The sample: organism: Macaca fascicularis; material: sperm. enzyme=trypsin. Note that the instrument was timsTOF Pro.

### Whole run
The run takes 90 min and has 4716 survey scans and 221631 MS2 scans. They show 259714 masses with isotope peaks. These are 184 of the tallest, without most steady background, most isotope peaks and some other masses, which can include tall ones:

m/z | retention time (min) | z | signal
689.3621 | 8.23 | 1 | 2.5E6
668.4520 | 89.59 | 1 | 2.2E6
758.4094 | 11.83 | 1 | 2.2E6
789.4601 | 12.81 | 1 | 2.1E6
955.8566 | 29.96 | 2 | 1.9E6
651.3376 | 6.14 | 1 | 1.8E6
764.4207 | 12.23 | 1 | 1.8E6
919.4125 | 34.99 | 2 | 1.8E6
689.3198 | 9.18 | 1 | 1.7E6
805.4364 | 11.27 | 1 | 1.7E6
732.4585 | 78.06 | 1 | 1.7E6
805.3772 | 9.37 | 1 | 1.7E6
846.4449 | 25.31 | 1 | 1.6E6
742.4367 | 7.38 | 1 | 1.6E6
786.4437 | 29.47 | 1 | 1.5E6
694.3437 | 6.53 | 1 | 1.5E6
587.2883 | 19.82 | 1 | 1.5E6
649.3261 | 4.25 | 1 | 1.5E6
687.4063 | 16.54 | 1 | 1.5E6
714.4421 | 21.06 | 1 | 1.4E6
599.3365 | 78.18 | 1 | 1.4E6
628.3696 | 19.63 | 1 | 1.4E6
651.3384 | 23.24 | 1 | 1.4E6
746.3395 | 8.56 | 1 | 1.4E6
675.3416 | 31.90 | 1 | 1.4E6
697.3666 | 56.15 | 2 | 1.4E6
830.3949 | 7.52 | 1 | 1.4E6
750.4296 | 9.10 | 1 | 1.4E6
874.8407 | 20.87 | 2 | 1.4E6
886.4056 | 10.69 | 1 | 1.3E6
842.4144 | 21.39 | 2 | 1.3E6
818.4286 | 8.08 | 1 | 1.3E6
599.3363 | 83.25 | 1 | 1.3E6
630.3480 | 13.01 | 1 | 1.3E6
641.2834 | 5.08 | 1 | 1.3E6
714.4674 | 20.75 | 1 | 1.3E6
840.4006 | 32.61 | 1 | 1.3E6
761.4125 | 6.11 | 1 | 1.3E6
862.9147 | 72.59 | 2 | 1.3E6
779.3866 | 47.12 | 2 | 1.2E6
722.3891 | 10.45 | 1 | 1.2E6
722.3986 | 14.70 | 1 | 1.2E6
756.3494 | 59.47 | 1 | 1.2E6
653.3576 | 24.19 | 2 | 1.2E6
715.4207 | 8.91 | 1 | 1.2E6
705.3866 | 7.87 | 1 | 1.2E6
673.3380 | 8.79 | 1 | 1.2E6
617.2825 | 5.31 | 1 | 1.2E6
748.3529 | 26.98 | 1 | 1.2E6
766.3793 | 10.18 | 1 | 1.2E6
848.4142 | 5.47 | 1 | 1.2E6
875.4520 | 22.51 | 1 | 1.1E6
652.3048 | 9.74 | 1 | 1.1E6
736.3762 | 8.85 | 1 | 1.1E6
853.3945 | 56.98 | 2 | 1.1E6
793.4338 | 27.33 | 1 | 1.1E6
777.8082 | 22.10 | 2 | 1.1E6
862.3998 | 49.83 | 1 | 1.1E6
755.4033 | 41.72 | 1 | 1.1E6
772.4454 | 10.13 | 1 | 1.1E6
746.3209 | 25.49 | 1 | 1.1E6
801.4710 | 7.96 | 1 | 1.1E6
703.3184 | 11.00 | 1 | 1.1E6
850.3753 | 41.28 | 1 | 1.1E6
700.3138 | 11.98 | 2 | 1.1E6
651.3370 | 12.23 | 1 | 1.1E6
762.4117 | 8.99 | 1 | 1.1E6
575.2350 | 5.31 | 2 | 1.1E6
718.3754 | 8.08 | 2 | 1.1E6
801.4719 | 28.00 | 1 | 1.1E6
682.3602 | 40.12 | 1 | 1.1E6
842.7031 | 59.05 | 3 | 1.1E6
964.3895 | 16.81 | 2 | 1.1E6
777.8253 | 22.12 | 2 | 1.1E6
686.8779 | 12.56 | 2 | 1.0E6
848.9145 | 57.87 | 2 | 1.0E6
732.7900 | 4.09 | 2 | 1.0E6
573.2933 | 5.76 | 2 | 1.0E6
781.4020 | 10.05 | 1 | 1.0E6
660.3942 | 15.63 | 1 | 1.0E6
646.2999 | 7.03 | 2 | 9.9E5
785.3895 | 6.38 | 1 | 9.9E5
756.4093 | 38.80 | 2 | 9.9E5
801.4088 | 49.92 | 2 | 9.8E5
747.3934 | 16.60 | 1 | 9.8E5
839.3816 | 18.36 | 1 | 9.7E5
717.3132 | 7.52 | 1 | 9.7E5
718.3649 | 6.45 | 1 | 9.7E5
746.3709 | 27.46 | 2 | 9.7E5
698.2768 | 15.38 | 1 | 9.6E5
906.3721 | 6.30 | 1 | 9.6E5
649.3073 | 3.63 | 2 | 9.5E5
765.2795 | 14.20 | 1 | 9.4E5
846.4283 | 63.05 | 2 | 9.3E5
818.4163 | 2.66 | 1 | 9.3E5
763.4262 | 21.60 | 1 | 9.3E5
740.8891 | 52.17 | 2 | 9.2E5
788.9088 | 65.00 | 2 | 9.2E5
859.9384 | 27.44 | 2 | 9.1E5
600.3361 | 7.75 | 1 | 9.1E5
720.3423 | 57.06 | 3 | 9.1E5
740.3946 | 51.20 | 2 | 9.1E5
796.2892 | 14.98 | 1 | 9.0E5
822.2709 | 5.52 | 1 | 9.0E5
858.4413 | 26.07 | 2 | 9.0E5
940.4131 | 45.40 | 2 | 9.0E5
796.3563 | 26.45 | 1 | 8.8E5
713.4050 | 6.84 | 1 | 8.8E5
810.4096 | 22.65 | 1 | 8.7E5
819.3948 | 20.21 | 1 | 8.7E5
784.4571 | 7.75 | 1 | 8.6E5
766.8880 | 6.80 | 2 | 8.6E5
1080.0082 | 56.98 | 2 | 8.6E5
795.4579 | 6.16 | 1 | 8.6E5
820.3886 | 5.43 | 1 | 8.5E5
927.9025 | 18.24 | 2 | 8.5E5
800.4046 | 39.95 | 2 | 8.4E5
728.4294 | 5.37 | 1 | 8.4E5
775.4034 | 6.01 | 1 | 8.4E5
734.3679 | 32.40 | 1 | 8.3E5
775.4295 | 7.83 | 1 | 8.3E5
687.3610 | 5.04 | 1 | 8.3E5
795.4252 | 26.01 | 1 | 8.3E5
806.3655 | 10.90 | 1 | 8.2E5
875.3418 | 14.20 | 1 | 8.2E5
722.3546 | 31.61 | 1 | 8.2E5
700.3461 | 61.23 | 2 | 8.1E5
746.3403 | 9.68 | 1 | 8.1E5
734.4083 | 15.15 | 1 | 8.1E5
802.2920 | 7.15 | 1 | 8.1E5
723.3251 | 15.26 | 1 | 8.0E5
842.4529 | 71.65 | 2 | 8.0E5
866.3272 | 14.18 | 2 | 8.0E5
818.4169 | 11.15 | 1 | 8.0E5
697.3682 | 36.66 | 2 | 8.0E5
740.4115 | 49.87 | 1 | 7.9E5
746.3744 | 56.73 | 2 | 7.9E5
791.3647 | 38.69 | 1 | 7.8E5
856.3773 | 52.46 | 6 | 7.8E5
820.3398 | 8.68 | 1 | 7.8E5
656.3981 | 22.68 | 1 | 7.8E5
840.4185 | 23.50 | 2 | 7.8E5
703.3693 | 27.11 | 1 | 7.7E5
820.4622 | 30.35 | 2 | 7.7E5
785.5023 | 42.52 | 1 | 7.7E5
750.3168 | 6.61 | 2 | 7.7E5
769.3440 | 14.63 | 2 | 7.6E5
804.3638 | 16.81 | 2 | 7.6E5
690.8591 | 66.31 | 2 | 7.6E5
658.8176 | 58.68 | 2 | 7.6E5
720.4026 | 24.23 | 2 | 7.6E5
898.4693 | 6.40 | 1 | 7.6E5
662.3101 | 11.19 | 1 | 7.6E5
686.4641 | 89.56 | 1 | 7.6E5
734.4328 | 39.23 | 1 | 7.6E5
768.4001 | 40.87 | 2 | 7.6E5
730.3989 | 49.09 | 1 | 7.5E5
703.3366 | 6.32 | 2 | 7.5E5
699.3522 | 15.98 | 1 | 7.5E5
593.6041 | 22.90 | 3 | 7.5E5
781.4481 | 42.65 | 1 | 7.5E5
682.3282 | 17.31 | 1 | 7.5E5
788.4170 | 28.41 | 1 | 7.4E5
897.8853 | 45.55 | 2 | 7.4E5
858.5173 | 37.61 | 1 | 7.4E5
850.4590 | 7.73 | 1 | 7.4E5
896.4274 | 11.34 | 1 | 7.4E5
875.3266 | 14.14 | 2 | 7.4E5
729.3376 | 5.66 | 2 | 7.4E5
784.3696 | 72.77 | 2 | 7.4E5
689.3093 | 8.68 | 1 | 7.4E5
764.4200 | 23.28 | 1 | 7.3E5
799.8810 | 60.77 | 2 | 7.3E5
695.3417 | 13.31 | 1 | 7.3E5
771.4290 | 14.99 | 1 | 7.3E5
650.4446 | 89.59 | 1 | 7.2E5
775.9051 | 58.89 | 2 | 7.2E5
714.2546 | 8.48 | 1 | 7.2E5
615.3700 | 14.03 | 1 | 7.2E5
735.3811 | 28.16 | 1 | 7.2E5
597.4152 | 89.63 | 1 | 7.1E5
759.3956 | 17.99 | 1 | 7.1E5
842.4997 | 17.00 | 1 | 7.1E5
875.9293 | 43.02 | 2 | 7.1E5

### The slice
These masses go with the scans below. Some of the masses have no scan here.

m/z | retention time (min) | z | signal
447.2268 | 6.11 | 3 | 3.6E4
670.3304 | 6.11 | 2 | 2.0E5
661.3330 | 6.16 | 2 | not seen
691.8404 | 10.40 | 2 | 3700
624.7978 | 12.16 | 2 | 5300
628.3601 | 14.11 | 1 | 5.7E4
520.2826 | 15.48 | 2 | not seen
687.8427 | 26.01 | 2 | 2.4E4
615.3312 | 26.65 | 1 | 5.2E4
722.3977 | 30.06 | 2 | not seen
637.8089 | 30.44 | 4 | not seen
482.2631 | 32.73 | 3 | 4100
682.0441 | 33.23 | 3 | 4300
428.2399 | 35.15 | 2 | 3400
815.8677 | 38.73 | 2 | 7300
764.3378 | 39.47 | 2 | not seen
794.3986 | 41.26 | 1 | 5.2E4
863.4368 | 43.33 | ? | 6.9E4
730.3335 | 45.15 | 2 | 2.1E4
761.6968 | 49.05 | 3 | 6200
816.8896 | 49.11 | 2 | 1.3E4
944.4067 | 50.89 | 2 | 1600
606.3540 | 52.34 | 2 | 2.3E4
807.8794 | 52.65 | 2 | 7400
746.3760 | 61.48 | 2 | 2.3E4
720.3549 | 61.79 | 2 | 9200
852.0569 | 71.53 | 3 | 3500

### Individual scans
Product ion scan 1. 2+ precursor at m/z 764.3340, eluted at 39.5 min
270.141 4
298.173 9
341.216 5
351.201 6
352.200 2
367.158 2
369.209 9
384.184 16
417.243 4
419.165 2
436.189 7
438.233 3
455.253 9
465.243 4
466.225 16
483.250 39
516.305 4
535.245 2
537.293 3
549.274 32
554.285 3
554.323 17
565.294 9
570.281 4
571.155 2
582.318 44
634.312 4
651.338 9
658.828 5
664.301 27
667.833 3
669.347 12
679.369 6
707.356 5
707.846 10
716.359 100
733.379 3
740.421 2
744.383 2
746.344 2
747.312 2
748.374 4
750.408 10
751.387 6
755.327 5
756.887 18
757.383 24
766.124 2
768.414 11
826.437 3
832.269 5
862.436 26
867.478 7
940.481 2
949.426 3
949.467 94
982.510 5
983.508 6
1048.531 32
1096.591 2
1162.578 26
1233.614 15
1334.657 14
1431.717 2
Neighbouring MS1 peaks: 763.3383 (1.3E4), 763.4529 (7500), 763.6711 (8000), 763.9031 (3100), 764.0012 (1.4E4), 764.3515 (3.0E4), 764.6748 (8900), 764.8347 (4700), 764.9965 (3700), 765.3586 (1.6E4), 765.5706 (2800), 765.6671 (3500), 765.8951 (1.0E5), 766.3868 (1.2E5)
Proposed sequence: QGDDGDNFYVIER
Conf.: 0.85
Next best: something else (confidence 0.15)
Explained peaks: 417.243 -> y3 +IER | 516.305 -> y4 +V | 679.369 -> y5 +Y | 826.437 -> y6 +F | 940.481 -> y7 +N | 571.155 -> b6-NH3 | 832.269 -> b8-NH3 | 755.327 -> prec-H2O 2+

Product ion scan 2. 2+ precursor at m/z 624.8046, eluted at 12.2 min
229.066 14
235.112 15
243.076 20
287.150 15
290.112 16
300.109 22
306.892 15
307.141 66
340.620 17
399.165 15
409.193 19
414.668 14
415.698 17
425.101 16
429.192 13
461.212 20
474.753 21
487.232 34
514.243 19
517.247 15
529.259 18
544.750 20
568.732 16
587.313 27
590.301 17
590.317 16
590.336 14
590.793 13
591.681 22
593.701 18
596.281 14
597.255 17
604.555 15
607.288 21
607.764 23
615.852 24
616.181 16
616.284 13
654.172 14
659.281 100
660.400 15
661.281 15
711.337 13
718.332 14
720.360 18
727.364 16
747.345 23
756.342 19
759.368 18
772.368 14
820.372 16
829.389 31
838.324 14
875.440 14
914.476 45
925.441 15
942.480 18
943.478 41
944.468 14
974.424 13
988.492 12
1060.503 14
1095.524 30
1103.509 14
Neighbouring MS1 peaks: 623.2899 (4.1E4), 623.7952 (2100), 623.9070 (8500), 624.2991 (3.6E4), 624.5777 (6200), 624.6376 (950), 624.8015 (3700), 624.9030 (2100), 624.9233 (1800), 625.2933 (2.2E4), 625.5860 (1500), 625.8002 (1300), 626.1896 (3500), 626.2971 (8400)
Proposed sequence: RC(cam)LNDIGIC(cam)K
Conf.: 0.90
Next best: none
Explained peaks: 307.141 -> y2 +C(cam)K | 590.336 -> y5 +IGI | 659.281 -> b5 | 772.368 -> b6 +I | 829.389 -> b7 +G | 942.480 -> b8 +I | 290.112 -> y2-NH3 | 287.150 -> y5-NH3 2+ | 914.476 -> y8-H2O | 300.109 -> b2-NH3 | 925.441 -> b8-NH3 | 616.284 -> prec-NH3 2+

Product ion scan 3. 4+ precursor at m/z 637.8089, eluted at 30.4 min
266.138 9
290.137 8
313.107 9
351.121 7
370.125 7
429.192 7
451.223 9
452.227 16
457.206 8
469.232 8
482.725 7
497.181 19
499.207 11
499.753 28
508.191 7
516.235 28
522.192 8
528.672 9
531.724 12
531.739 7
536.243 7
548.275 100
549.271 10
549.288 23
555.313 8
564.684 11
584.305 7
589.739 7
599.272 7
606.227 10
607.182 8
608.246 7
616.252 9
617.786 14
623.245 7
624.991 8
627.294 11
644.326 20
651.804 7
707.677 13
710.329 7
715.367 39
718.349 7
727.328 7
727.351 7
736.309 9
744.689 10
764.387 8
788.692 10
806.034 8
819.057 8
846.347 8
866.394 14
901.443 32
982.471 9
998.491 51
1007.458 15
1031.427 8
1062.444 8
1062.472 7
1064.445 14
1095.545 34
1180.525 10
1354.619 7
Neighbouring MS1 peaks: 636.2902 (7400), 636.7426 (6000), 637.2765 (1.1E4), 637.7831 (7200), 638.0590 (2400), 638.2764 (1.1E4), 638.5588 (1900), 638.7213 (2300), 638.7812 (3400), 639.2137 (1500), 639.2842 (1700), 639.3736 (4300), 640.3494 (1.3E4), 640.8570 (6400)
Proposed sequence: VSNQAC(cam)QHLSGLSAPPWAKPEDR
Conf.: 0.90
Next best: none
Explained peaks: 290.137 -> y2 +DR | 516.235 -> y4 +PE | 644.326 -> y5 +K | 715.367 -> y6 +A | 901.443 -> y7 +W | 451.223 -> y7 2+ | 998.491 -> y8 +P | 499.753 -> y8 2+ | 1095.545 -> y9 +P | 548.275 -> y9 2+ | 727.328 -> b14 2+ | 499.207 -> y4-NH3 | 627.294 -> y5-NH3 | 452.227 -> APPW internal

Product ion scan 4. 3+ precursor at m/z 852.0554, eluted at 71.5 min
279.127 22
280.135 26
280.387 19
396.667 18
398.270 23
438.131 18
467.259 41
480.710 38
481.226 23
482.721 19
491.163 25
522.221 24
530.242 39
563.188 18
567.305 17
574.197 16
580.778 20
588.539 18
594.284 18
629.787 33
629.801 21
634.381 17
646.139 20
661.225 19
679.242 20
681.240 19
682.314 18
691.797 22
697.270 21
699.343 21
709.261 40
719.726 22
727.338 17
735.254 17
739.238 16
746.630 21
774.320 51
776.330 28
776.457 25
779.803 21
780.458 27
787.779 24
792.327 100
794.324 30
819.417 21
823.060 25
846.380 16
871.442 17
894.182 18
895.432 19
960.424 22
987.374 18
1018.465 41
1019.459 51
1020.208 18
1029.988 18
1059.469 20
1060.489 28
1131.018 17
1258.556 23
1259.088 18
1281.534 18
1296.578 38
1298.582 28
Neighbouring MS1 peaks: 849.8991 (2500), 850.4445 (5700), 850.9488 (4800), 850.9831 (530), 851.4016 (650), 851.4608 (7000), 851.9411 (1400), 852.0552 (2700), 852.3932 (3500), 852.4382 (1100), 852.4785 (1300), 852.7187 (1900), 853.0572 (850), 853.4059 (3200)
Proposed sequence: C(cam)C(cam)GLTSLPAVQAPVIQEC(cam)YQPY
Conf.: 0.60
Next best: something else (confidence 0.40)
Explained peaks: 279.127 -> y2 +PY | 987.374 -> y7 | 1296.578 -> y10 +PVI | 491.163 -> b4 | 679.242 -> b6 +TS | 792.327 -> b7 +L | 960.424 -> b9 +PA | 1059.469 -> b10 +V | 1258.556 -> b12 +QA | 574.197 -> b5-H2O | 661.225 -> b6-H2O | 774.320 -> b7-H2O | 846.380 -> prec-NH3 3+

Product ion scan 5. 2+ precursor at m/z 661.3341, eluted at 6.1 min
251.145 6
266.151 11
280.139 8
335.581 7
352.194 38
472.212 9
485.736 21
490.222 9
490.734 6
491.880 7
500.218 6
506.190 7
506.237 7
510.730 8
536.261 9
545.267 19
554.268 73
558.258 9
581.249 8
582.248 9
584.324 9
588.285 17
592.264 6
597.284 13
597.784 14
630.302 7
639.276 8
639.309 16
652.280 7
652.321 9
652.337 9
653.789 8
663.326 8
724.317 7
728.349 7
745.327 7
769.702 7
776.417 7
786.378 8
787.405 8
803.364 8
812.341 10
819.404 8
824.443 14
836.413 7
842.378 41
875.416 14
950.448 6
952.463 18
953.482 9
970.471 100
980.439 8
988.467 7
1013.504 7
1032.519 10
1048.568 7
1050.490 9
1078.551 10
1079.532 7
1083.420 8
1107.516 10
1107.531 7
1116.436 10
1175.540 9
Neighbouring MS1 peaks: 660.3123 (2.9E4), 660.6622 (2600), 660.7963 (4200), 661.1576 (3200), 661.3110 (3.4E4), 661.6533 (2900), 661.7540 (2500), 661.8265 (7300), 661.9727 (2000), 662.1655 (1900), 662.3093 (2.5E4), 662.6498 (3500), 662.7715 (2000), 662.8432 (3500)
Proposed sequence: TLHPD(-h2o)LGTDKDK
Conf.: 0.30
Next best: something else (confidence 0.70)
Explained peaks: 663.326 -> y6 | 776.417 -> y7 +L | 970.471 -> y9 +PD(-h2o) | 485.736 -> y9 2+ | 1107.531 -> y10 +H | 554.268 -> y10 2+ | 352.194 -> b3 +TLH | 1175.540 -> b11 | 588.285 -> b11 2+ | 952.463 -> y9-H2O | 545.267 -> y10-H2O 2+ | 652.337 -> prec-H2O 2+ | 581.249 -> PD(-h2o)LGTD internal

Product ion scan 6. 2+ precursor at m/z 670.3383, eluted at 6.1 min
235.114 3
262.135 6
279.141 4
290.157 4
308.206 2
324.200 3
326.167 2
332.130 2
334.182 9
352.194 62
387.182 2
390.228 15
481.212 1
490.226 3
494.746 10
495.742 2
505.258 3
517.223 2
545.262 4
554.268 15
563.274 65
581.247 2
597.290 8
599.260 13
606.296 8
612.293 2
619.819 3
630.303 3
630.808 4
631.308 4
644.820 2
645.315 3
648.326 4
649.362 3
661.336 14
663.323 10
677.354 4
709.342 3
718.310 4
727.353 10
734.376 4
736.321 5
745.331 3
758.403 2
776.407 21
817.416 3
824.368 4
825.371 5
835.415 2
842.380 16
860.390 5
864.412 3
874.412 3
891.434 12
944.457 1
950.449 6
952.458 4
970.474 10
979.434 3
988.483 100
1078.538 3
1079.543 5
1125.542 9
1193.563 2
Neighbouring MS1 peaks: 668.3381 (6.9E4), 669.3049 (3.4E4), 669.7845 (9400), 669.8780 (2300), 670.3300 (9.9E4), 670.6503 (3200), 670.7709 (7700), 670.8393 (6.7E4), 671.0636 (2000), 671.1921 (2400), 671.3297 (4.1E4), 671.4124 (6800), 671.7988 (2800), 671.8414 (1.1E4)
Proposed sequence: TLHPDLGTDKDK
Conf.: 0.99
Next best: none
Explained peaks: 262.135 -> y2 +DK | 390.228 -> y3 +K | 505.258 -> y4 +D | 606.296 -> y5 +T | 663.323 -> y6 +G | 776.407 -> y7 +L | 891.434 -> y8 +D | 988.483 -> y9 +P | 494.746 -> y9 2+ | 1125.542 -> y10 +H | 563.274 -> y10 2+ | 619.819 -> y11 2+ +L | 352.194 -> b3 +TLH | 677.354 -> b6 +PDL | 734.376 -> b7 +G | 835.415 -> b8 +T | 950.449 -> b9 +D | 1078.538 -> b10 +K | 1193.563 -> b11 +D | 597.290 -> b11 2+ | 645.315 -> y6-H2O | 758.403 -> y7-H2O | 874.412 -> y8-NH3 | 970.474 -> y9-H2O | 554.268 -> y10-H2O 2+ | 334.182 -> b3-H2O | 817.416 -> b8-H2O | 324.200 -> a3 | 649.362 -> a6 | 661.336 -> prec-H2O 2+ | 326.167 -> PDL internal | 387.182 -> DLGT internal | 599.260 -> PDLGTD internal

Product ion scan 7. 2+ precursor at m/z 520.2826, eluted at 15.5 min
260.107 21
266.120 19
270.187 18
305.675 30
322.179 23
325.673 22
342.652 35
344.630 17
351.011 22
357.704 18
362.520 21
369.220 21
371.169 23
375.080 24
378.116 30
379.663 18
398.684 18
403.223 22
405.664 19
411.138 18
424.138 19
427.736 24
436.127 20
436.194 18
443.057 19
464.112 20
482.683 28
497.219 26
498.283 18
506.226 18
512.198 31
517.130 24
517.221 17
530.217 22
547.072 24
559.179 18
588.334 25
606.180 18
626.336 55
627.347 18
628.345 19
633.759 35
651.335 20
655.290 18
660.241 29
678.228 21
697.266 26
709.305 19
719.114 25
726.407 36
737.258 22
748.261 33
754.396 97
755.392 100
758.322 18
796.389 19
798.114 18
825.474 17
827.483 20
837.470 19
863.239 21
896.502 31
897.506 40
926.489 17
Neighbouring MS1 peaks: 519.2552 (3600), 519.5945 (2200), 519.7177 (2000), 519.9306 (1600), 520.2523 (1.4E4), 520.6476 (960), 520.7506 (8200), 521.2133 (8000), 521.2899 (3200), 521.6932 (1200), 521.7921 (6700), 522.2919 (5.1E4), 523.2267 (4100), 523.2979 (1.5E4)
Proposed sequence: LRPMQQVAP
Conf.: 0.65
Next best: something else (confidence 0.35)
Explained peaks: 926.489 -> y8 | 270.187 -> b2 +LR | 498.283 -> b4 +PM | 626.336 -> b5 +Q | 754.396 -> b6 +Q

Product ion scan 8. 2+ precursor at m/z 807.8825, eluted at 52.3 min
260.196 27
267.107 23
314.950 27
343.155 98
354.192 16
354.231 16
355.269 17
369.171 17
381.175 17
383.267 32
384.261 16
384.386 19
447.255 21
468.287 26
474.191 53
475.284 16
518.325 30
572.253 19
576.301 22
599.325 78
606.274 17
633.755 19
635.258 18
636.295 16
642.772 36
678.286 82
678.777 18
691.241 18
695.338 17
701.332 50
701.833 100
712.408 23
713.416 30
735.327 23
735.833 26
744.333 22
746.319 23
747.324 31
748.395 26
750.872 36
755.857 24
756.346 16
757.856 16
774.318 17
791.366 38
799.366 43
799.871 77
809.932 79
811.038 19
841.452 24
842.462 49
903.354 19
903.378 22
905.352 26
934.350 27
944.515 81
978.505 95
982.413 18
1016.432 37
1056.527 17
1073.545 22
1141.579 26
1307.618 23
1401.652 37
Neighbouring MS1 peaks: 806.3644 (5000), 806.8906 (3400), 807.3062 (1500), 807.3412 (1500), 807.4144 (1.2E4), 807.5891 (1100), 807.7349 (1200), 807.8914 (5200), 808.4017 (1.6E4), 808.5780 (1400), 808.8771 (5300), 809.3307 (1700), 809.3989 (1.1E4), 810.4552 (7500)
Proposed sequence: NVEMYHEIMHALK
Conf.: 0.99
Next best: none
Explained peaks: 260.196 -> y2 +LK | 468.287 -> y4 +HA | 599.325 -> y5 +M | 712.408 -> y6 +I | 841.452 -> y7 +E | 978.505 -> y8 +H | 1141.579 -> y9 +Y | 1401.652 -> y11 +EM | 701.332 -> y11 2+ | 750.872 -> y12 2+ +V | 343.155 -> b3 +NVE | 474.191 -> b4 +M | 774.318 -> b6 +YH | 903.378 -> b7 +E | 1016.432 -> b8 +I | 642.772 -> b10 2+ +MH | 678.286 -> b11 2+ +A | 633.755 -> b10-H2O 2+ | 746.319 -> a6 | 799.366 -> prec-NH3 2+ | 799.871 -> prec-NH3 2+ M+1

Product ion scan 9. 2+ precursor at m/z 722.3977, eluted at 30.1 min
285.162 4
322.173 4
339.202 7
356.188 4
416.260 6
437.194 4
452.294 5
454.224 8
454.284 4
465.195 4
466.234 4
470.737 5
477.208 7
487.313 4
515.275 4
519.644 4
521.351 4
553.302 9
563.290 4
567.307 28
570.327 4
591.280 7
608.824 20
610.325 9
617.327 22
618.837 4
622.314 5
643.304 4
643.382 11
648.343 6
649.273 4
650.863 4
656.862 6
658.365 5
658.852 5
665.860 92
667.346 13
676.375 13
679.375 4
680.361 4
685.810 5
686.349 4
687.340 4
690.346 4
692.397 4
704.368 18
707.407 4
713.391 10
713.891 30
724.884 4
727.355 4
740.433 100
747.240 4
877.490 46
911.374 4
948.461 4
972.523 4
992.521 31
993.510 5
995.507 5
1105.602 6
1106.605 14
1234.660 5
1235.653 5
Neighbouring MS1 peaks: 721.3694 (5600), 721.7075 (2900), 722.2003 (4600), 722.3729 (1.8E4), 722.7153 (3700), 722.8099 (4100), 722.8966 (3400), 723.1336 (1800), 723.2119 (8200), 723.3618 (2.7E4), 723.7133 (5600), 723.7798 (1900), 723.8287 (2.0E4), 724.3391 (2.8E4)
Proposed sequence: LPQLDHPNLIQR
Conf.: 0.99
Next best: none
Explained peaks: 416.260 -> y3 +IQR | 643.382 -> y5 +NL | 740.433 -> y6 +P | 877.490 -> y7 +H | 992.521 -> y8 +D | 1105.602 -> y9 +L | 553.302 -> y9 2+ | 617.327 -> y10 2+ +Q | 665.860 -> y11 2+ +P | 339.202 -> b3 +LPQ | 567.307 -> b5 +LD | 704.368 -> b6 +H | 608.824 -> y10-NH3 2+ | 656.862 -> y11-H2O 2+ | 322.173 -> b3-NH3 | 686.349 -> b6-H2O | 687.340 -> b6-NH3 | 676.375 -> a6 | 713.391 -> prec-H2O 2+ | 713.891 -> prec-NH3 2+ | 454.224 -> PQLD internal | 591.280 -> PQLDH internal

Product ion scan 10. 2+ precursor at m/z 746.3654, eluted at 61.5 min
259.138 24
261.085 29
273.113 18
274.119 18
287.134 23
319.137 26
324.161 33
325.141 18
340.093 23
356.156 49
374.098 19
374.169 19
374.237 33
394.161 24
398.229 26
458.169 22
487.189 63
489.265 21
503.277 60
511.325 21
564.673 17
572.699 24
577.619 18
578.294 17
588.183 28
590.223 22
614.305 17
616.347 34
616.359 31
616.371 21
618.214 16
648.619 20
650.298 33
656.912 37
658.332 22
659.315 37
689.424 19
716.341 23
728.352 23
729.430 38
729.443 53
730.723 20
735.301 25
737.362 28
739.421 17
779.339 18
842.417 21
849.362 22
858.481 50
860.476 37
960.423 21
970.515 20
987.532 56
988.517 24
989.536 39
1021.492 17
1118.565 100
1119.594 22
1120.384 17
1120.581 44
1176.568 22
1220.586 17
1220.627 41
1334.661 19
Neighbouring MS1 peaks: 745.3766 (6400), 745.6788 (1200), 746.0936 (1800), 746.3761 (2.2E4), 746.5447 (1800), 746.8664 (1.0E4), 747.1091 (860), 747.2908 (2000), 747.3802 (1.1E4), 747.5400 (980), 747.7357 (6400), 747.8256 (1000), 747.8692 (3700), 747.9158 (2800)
Proposed sequence: SANTMEEIIENLK
Conf.: 0.99
Next best: none
Explained peaks: 374.237 -> y3 +NLK | 503.277 -> y4 +E | 616.371 -> y5 +I | 729.443 -> y6 +I | 858.481 -> y7 +E | 987.532 -> y8 +E | 1118.565 -> y9 +M | 273.113 -> b3 +SAN | 374.169 -> b4 +T | 970.515 -> y8-NH3 | 658.332 -> y11-H2O 2+ | 356.156 -> b4-H2O | 487.189 -> b5-H2O | 737.362 -> prec-H2O 2+ | 287.134 -> ANT internal

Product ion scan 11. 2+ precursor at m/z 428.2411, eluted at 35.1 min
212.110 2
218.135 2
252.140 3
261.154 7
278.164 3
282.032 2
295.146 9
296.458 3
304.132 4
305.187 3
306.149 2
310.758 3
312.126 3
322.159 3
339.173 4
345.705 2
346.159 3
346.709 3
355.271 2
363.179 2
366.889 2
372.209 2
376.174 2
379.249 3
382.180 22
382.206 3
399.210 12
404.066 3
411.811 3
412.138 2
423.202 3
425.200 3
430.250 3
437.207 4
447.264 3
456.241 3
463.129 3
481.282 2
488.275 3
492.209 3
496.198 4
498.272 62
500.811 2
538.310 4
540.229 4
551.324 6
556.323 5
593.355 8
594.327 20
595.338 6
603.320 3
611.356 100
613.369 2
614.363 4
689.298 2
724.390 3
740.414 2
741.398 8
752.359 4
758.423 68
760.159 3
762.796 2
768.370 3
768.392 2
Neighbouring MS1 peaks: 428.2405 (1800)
Proposed sequence: PFIVSHR
Conf.: 0.95
Next best: none
Explained peaks: 399.210 -> y3 +SHR | 498.272 -> y4 +V | 611.356 -> y5 +I | 758.423 -> y6 +F | 295.146 -> y2-NH3 | 382.180 -> y3-NH3 | 593.355 -> y5-H2O | 594.327 -> y5-NH3 | 740.414 -> y6-H2O | 741.398 -> y6-NH3 | 447.264 -> FIVS internal

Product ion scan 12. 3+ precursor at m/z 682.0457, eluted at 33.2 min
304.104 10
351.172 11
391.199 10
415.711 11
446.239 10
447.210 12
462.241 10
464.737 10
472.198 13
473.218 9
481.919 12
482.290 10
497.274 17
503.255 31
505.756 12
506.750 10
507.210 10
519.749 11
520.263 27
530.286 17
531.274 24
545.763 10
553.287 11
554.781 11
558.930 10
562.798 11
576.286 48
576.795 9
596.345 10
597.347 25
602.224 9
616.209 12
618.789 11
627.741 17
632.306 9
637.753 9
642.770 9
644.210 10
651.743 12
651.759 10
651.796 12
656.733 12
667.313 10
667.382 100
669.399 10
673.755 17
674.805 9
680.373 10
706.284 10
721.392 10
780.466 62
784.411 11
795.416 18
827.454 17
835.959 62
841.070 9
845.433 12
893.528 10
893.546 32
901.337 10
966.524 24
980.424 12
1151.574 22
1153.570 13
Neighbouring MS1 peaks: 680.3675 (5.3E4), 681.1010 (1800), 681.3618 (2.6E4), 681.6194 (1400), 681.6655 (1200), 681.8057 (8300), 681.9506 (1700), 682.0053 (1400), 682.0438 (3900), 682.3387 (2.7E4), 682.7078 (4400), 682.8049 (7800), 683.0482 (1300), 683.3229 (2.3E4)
Proposed sequence: LPYPLHNSTQIIAVHNVK
Conf.: 0.90
Next best: none
Explained peaks: 497.274 -> y4 | 596.345 -> y5 +V | 667.382 -> y6 +A | 780.466 -> y7 +I | 893.546 -> y8 +I | 835.959 -> y15 2+ | 721.392 -> b6 | 1151.574 -> b10 | 576.286 -> b10 2+ | 827.454 -> y15-NH3 2+ | 503.255 -> b9-H2O 2+ | 680.373 -> b12-H2O 2+ | 351.172 -> VHN internal | 462.241 -> PLHN internal

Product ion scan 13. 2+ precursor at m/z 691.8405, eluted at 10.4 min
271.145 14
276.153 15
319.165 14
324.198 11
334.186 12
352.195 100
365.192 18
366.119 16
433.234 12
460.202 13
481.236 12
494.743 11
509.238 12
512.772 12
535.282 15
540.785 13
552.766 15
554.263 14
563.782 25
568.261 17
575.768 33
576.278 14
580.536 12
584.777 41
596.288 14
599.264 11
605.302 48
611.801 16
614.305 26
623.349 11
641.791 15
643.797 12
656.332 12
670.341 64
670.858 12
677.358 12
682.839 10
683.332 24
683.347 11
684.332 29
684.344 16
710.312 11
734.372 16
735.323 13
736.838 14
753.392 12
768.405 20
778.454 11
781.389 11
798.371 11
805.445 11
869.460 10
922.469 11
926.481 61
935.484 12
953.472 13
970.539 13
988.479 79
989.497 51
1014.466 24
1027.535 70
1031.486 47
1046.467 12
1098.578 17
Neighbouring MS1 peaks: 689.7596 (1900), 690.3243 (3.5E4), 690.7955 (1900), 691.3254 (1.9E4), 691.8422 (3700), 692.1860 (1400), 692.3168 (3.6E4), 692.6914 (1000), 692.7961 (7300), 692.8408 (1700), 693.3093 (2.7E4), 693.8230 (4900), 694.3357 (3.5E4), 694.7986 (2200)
Proposed sequence: TLHPDLGTDK(carb)DK
Conf.: 0.35
Next best: something else (confidence 0.65)
Explained peaks: 433.234 -> y3 +K(carb)DK | 1031.486 -> y9 | 584.777 -> y10 2+ +H | 352.195 -> b3 +TLH | 677.358 -> b6 +PDL | 734.372 -> b7 +G | 1014.466 -> y9-NH3 | 575.768 -> y10-H2O 2+ | 334.186 -> b3-H2O | 552.766 -> b10-NH3 2+ | 324.198 -> a3 | 682.839 -> prec-H2O 2+ | 683.332 -> prec-NH3 2+ | 599.264 -> PDLGTD internal

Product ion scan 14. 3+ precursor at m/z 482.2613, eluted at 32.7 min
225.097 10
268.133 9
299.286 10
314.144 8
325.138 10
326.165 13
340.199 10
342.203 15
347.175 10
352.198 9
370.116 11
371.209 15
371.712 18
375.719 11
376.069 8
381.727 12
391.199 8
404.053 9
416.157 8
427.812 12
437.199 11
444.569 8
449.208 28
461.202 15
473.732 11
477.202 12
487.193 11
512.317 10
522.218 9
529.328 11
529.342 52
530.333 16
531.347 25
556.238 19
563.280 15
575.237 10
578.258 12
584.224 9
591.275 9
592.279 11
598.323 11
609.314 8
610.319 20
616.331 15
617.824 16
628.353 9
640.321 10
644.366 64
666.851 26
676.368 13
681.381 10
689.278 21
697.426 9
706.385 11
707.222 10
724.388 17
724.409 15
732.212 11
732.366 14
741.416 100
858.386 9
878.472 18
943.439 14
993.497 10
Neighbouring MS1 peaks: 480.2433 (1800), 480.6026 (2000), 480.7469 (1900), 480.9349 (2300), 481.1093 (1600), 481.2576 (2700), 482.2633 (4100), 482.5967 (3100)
Relative to scan 9, the neutral mass is about 0.98 Da heavier. Shifted by that mass, divided by the ion's charge: scan 9's y5 to 644.366, y6 to 741.416, y7 to 878.472, y8 to 993.497, y10 2+ to 617.824.
Proposed sequence: LPQLDHPN(deam)LIQR
Conf.: 0.85
Next best: LPQLDHPNLIQ(deam)R (confidence 0.15)
Same sequence; the site is what is uncertain.
Explained peaks (best match): 529.342 -> y4 | 644.366 -> y5 +N(deam) | 741.416 -> y6 +P | 371.209 -> y6 2+ | 878.472 -> y7 +H | 993.497 -> y8 +D | 617.824 -> y10 2+ +QL | 444.569 -> y11 3+ +P | 512.317 -> y4-NH3 | 724.388 -> y6-NH3 | 609.314 -> y10-NH3 2+ | 326.165 -> PN(deam)L internal

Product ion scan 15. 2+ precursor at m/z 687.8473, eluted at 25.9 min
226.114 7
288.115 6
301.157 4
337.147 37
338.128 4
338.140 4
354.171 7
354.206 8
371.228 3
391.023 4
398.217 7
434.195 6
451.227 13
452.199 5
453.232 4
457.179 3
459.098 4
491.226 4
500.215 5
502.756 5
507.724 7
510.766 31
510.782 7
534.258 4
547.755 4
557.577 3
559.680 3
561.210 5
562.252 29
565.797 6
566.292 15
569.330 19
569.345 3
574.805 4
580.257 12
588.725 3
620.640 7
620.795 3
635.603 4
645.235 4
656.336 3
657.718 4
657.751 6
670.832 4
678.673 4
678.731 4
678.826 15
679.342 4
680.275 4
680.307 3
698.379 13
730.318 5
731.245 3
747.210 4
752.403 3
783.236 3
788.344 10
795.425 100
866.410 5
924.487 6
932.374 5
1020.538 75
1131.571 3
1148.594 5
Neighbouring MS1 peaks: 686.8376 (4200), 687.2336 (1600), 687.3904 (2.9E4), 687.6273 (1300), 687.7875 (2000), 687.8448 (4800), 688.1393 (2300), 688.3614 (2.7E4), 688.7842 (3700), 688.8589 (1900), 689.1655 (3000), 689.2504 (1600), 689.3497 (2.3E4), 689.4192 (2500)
Proposed sequence: EPQPQPEPTPVR
Conf.: 0.90
Next best: none
Explained peaks: 569.345 -> y5 | 698.379 -> y6 +E | 795.425 -> y7 +P | 398.217 -> y7 2+ | 1020.538 -> y9 +PQ | 510.782 -> y9 2+ | 1148.594 -> y10 +Q | 574.805 -> y10 2+ | 580.257 -> b5 | 354.206 -> y3-NH3 | 1131.571 -> y10-NH3 | 565.797 -> y10-H2O 2+ | 566.292 -> y10-NH3 2+ | 337.147 -> b3-H2O | 338.140 -> b3-NH3 | 434.195 -> b4-H2O | 562.252 -> b5-H2O | 788.344 -> b7-H2O | 679.342 -> prec-NH3 2+ | 451.227 -> PQPQ internal

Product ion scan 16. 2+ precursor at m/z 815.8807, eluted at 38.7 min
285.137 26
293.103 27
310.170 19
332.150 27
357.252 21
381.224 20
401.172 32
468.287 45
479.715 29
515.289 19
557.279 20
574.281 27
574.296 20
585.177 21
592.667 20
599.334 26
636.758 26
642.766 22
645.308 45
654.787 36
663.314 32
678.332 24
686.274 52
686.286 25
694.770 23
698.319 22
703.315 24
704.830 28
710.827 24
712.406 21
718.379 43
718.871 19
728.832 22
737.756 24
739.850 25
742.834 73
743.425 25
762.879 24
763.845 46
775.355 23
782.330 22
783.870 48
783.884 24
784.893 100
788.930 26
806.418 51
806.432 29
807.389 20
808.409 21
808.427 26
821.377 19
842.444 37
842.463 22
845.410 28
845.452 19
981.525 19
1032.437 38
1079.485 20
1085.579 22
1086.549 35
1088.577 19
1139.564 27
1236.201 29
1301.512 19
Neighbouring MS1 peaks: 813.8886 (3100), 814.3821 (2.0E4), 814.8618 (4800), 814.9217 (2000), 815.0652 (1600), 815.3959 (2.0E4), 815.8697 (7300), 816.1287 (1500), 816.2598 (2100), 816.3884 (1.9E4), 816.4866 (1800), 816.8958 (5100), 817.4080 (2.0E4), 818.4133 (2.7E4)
Proposed sequence: NVEM(ox)YHEIMHALK
Conf.: 0.50
Next best: something else (confidence 0.50)
Explained peaks: 468.287 -> y4 | 599.334 -> y5 +M | 712.406 -> y6 +I | 1032.437 -> b8 | 686.286 -> b11 2+ +MHA | 742.834 -> b12 2+ +L | 783.884 -> prec-CH4SO 2+ | 807.389 -> prec-NH3 2+

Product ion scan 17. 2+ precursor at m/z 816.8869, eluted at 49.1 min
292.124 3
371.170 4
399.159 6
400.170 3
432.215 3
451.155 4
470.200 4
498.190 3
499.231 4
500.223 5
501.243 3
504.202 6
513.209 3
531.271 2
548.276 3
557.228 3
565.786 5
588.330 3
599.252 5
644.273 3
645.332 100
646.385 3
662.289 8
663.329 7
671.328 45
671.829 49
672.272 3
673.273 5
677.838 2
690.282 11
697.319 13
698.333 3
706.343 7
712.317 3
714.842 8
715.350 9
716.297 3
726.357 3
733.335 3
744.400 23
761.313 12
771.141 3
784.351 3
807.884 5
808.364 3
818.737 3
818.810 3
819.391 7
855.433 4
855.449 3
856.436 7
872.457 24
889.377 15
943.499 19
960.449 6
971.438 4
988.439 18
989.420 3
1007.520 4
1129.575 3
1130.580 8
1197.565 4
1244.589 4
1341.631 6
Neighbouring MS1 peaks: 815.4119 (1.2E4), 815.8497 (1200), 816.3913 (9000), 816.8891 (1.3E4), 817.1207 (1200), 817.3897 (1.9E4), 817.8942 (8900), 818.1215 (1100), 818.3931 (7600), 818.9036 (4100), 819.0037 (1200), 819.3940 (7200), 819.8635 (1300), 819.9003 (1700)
Proposed sequence: FGSPDWAQVPC(cam)LQK
Conf.: 0.99
Next best: none
Explained peaks: 548.276 -> y4 | 645.332 -> y5 +P | 744.400 -> y6 +V | 872.457 -> y7 +Q | 943.499 -> y8 +A | 1129.575 -> y9 +W | 1244.589 -> y10 +D | 1341.631 -> y11 +P | 671.328 -> y11 2+ | 714.842 -> y12 2+ +S | 292.124 -> b3 +FGS | 504.202 -> b5 +PD | 690.282 -> b6 +W | 761.313 -> b7 +A | 889.377 -> b8 +Q | 988.439 -> b9 +V | 855.433 -> y7-NH3 | 706.343 -> y12-NH3 2+ | 371.170 -> b4-H2O | 672.272 -> b6-H2O | 662.289 -> a6 | 960.449 -> a9 | 807.884 -> prec-H2O 2+ | 808.364 -> prec-NH3 2+ | 470.200 -> PDWA internal | 499.231 -> PC(cam)LQ internal | 697.319 -> PDWAQV internal | 671.829 -> y11 2+ M+1 | 715.350 -> y12 2+ M+1

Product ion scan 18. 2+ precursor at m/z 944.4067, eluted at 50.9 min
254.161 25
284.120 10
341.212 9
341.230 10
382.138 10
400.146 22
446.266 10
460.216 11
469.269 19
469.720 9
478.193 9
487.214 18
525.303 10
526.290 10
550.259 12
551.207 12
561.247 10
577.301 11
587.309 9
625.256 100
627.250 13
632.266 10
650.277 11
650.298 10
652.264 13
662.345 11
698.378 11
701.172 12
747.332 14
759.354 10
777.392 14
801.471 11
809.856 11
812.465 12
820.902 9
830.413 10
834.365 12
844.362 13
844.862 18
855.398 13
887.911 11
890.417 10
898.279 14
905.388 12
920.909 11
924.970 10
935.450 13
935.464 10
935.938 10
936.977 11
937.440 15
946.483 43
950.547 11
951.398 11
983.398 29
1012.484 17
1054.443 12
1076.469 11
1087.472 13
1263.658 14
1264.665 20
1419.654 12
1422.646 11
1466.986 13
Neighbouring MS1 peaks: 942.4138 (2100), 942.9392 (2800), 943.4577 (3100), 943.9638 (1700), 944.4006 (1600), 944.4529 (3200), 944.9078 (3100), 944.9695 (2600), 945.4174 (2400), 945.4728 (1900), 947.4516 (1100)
Proposed sequence: AETFTFHADMC(cam)TLSEK
Conf.: 0.80
Next best: something else (confidence 0.20)
Explained peaks: 577.301 -> y5 | 983.398 -> y8 +DMC(cam) | 1054.443 -> y9 +A | 844.362 -> y14 2+ | 834.365 -> b7 | 905.388 -> b8 +A | 284.120 -> b3-H2O | 844.862 -> y14 2+ M+1

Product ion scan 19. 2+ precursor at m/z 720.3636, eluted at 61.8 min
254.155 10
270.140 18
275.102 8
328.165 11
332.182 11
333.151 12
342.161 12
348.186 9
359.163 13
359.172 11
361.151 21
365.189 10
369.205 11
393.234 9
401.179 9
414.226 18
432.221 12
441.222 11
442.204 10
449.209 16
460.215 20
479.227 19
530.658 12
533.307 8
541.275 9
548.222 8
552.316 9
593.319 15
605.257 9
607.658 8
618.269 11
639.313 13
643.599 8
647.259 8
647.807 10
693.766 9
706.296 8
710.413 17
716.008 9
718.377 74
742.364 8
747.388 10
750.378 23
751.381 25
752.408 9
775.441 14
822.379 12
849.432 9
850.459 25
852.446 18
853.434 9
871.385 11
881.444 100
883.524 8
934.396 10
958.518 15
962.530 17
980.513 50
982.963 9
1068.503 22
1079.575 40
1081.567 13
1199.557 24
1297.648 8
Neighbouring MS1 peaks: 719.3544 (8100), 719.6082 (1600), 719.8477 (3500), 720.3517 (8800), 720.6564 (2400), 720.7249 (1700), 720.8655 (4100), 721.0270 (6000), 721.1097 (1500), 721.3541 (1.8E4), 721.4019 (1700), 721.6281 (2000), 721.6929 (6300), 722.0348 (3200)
Proposed sequence: SLC(cam)VVYPLDFAR
Conf.: 0.85
Next best: something else (confidence 0.15)
Explained peaks: 718.377 -> y6 | 881.444 -> y7 +Y | 441.222 -> y7 2+ | 980.513 -> y8 +V | 1079.575 -> y9 +V | 361.151 -> b3 +SLC(cam) | 460.215 -> b4 +V | 432.221 -> y7-H2O 2+ | 442.204 -> b4-H2O | 541.275 -> b5-H2O | 333.151 -> a3 | 359.172 -> C(cam)VV internal

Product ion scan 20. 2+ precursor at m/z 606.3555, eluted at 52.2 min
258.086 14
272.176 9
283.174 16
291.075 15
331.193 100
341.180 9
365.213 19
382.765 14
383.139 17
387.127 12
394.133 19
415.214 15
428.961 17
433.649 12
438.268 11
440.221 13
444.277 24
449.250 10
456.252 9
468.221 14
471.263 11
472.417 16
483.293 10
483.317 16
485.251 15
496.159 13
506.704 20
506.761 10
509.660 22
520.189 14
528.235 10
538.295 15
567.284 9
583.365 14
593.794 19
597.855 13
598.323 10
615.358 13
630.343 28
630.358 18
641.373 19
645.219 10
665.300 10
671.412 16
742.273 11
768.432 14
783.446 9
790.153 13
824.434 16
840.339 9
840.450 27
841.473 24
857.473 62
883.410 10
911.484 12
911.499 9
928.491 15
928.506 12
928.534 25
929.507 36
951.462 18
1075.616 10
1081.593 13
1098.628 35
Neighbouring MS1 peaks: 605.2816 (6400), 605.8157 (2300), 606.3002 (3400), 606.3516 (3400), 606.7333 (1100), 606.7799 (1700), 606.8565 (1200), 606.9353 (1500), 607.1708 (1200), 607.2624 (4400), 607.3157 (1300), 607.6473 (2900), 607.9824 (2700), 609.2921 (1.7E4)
Proposed sequence: IGIAQVWLPSK
Conf.: 0.99
Next best: none
Explained peaks: 331.193 -> y3 +PSK | 444.277 -> y4 +L | 630.358 -> y5 +W | 365.213 -> y6 2+ +V | 857.473 -> y7 +Q | 928.534 -> y8 +A | 1098.628 -> y10 +GI | 483.293 -> b5 | 768.432 -> b7 +VW | 840.450 -> y7-NH3 | 911.499 -> y8-NH3 | 456.252 -> y8-NH3 2+ | 1081.593 -> y10-NH3 | 597.855 -> prec-NH3 2+

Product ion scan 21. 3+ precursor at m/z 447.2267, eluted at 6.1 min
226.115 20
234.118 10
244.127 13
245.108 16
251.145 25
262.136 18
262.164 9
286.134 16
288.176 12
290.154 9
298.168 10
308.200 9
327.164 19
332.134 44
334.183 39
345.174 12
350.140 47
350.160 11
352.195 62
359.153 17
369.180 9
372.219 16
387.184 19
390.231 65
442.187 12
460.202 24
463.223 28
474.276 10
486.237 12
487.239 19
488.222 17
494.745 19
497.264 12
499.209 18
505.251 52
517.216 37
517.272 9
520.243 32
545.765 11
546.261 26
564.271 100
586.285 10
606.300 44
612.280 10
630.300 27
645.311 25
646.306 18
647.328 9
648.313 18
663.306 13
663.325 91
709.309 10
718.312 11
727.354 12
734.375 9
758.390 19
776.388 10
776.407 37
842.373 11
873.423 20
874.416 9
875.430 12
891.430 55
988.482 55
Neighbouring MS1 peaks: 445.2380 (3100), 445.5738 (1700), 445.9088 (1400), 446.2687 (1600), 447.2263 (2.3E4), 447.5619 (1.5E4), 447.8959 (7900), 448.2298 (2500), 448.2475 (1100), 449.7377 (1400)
The same neutral mass as scan 6, at another charge and at about the same time. Recurring here: scan 6's y3, y4, y5, y6, y7, y8, y9 and y9 2+.
Proposed sequence: TLHPDLGTDKDK
Conf.: 0.99
Next best: none
Explained peaks: 262.136 -> y2 +DK | 390.231 -> y3 +K | 505.251 -> y4 +D | 606.300 -> y5 +T | 663.325 -> y6 +G | 776.407 -> y7 +L | 891.430 -> y8 +D | 988.482 -> y9 +P | 494.745 -> y9 2+ | 352.195 -> b3 +TLH | 564.271 -> b5 +PD | 734.375 -> b7 +LG | 244.127 -> y2-H2O | 245.108 -> y2-NH3 | 372.219 -> y3-H2O | 487.239 -> y4-H2O | 488.222 -> y4-NH3 | 645.311 -> y6-H2O | 758.390 -> y7-H2O | 873.423 -> y8-H2O | 874.416 -> y8-NH3 | 486.237 -> y9-NH3 2+ | 334.183 -> b3-H2O | 546.261 -> b5-H2O | 251.145 -> LH internal | 286.134 -> DLG internal | 327.164 -> TDK-H2O internal | 345.174 -> TDK internal | 350.140 -> HPD internal | 359.153 -> DKD internal | 387.184 -> DLGT internal | 460.202 -> TDKD internal | 463.223 -> LHPD internal

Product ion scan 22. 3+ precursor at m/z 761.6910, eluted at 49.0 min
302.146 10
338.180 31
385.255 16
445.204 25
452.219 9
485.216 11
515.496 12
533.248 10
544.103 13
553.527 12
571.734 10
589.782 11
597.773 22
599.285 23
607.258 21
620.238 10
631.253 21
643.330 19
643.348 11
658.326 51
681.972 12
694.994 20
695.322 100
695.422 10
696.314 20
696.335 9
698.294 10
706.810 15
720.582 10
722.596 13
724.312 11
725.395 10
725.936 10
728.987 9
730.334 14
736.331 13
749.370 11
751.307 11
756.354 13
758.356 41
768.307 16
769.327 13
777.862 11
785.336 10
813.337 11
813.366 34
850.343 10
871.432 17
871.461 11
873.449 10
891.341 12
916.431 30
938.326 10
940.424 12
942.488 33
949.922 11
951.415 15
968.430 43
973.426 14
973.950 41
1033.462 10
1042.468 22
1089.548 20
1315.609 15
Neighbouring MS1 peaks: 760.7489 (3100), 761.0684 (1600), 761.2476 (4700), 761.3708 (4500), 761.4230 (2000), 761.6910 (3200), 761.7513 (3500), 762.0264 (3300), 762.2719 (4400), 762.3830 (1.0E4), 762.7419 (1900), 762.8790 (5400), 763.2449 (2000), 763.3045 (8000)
Proposed sequence: SIHNFMTHPEFAIDEELPR
Conf.: 0.99
Next best: none
Explained peaks: 385.255 -> y3 +LPR | 643.348 -> y5 +EE | 758.356 -> y6 +D | 871.461 -> y7 +I | 942.488 -> y8 +A | 1089.548 -> y9 +F | 658.326 -> y11 2+ +PE | 916.431 -> y15 2+ | 694.994 -> y17 3+ +HN | 338.180 -> b3 +SIH | 452.219 -> b4 +N | 599.285 -> b5 +F | 730.334 -> b6 +M | 968.430 -> b8 +TH | 533.248 -> b9 2+ +P | 597.773 -> b10 2+ +E | 706.810 -> b12 2+ +FA | 949.922 -> b16 2+ | 1033.462 -> y17-NH3 2+ | 813.366 -> b7-H2O | 951.415 -> b8-NH3 | 698.294 -> b12-NH3 2+ | 445.204 -> PEFA internal

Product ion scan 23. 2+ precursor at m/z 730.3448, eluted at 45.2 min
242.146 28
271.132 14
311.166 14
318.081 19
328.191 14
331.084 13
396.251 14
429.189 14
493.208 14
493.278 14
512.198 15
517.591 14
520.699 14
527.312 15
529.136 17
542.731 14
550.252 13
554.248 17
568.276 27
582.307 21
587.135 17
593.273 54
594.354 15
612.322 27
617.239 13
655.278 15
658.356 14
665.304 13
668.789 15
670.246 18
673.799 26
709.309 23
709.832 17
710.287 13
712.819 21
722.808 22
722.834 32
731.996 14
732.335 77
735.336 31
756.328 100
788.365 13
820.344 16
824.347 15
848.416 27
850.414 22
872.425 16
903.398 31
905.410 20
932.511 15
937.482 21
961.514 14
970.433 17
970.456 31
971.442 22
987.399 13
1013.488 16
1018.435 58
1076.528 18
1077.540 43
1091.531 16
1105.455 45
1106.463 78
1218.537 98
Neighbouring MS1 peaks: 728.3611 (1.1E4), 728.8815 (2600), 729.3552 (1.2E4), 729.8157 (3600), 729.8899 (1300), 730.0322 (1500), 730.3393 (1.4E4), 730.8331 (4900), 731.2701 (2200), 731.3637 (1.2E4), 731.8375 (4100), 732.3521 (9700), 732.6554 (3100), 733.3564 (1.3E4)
Proposed sequence: LQLSDFYTEDTK
Conf.: 0.99
Next best: none
Explained peaks: 593.273 -> y5 | 756.328 -> y6 +Y | 903.398 -> y7 +F | 1018.435 -> y8 +D | 1105.455 -> y9 +S | 1218.537 -> y10 +L | 673.799 -> y11 2+ +Q | 242.146 -> b2 +LQ | 665.304 -> y11-NH3 2+

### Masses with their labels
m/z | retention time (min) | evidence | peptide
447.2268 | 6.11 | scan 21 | TLHPDLGTDKDK
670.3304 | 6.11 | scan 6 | TLHPDLGTDKDK
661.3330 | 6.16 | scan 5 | TLHPD(-h2o)LGTDKDK (only a guess)
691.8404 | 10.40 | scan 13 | TLHPDLGTDK(carb)DK (only a guess)
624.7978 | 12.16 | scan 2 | RC(cam)LNDIGIC(cam)K
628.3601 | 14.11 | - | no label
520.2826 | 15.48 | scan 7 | LRPMQQVAP (uncertain)
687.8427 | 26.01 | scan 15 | EPQPQPEPTPVR
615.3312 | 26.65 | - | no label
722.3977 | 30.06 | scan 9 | LPQLDHPNLIQR
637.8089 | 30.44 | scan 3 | VSNQAC(cam)QHLSGLSAPPWAKPEDR
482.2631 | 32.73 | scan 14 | LPQLDHPN(deam)LIQR (site uncertain)
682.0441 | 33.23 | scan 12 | LPYPLHNSTQIIAVHNVK
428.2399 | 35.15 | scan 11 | PFIVSHR
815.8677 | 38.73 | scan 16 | NVEM(ox)YHEIMHALK (only a guess)
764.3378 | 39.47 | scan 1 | QGDDGDNFYVIER
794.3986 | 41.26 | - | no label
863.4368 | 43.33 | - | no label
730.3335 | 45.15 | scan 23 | LQLSDFYTEDTK
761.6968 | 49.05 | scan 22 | SIHNFMTHPEFAIDEELPR
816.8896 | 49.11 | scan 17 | FGSPDWAQVPC(cam)LQK
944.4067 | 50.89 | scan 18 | AETFTFHADMC(cam)TLSEK (uncertain)
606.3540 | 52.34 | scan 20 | IGIAQVWLPSK
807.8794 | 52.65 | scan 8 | NVEMYHEIMHALK
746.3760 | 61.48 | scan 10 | SANTMEEIIENLK
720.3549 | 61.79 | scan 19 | SLC(cam)VVYPLDFAR
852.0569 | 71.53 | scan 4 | C(cam)C(cam)GLTSLPAVQAPVIQEC(cam)YQPY (uncertain)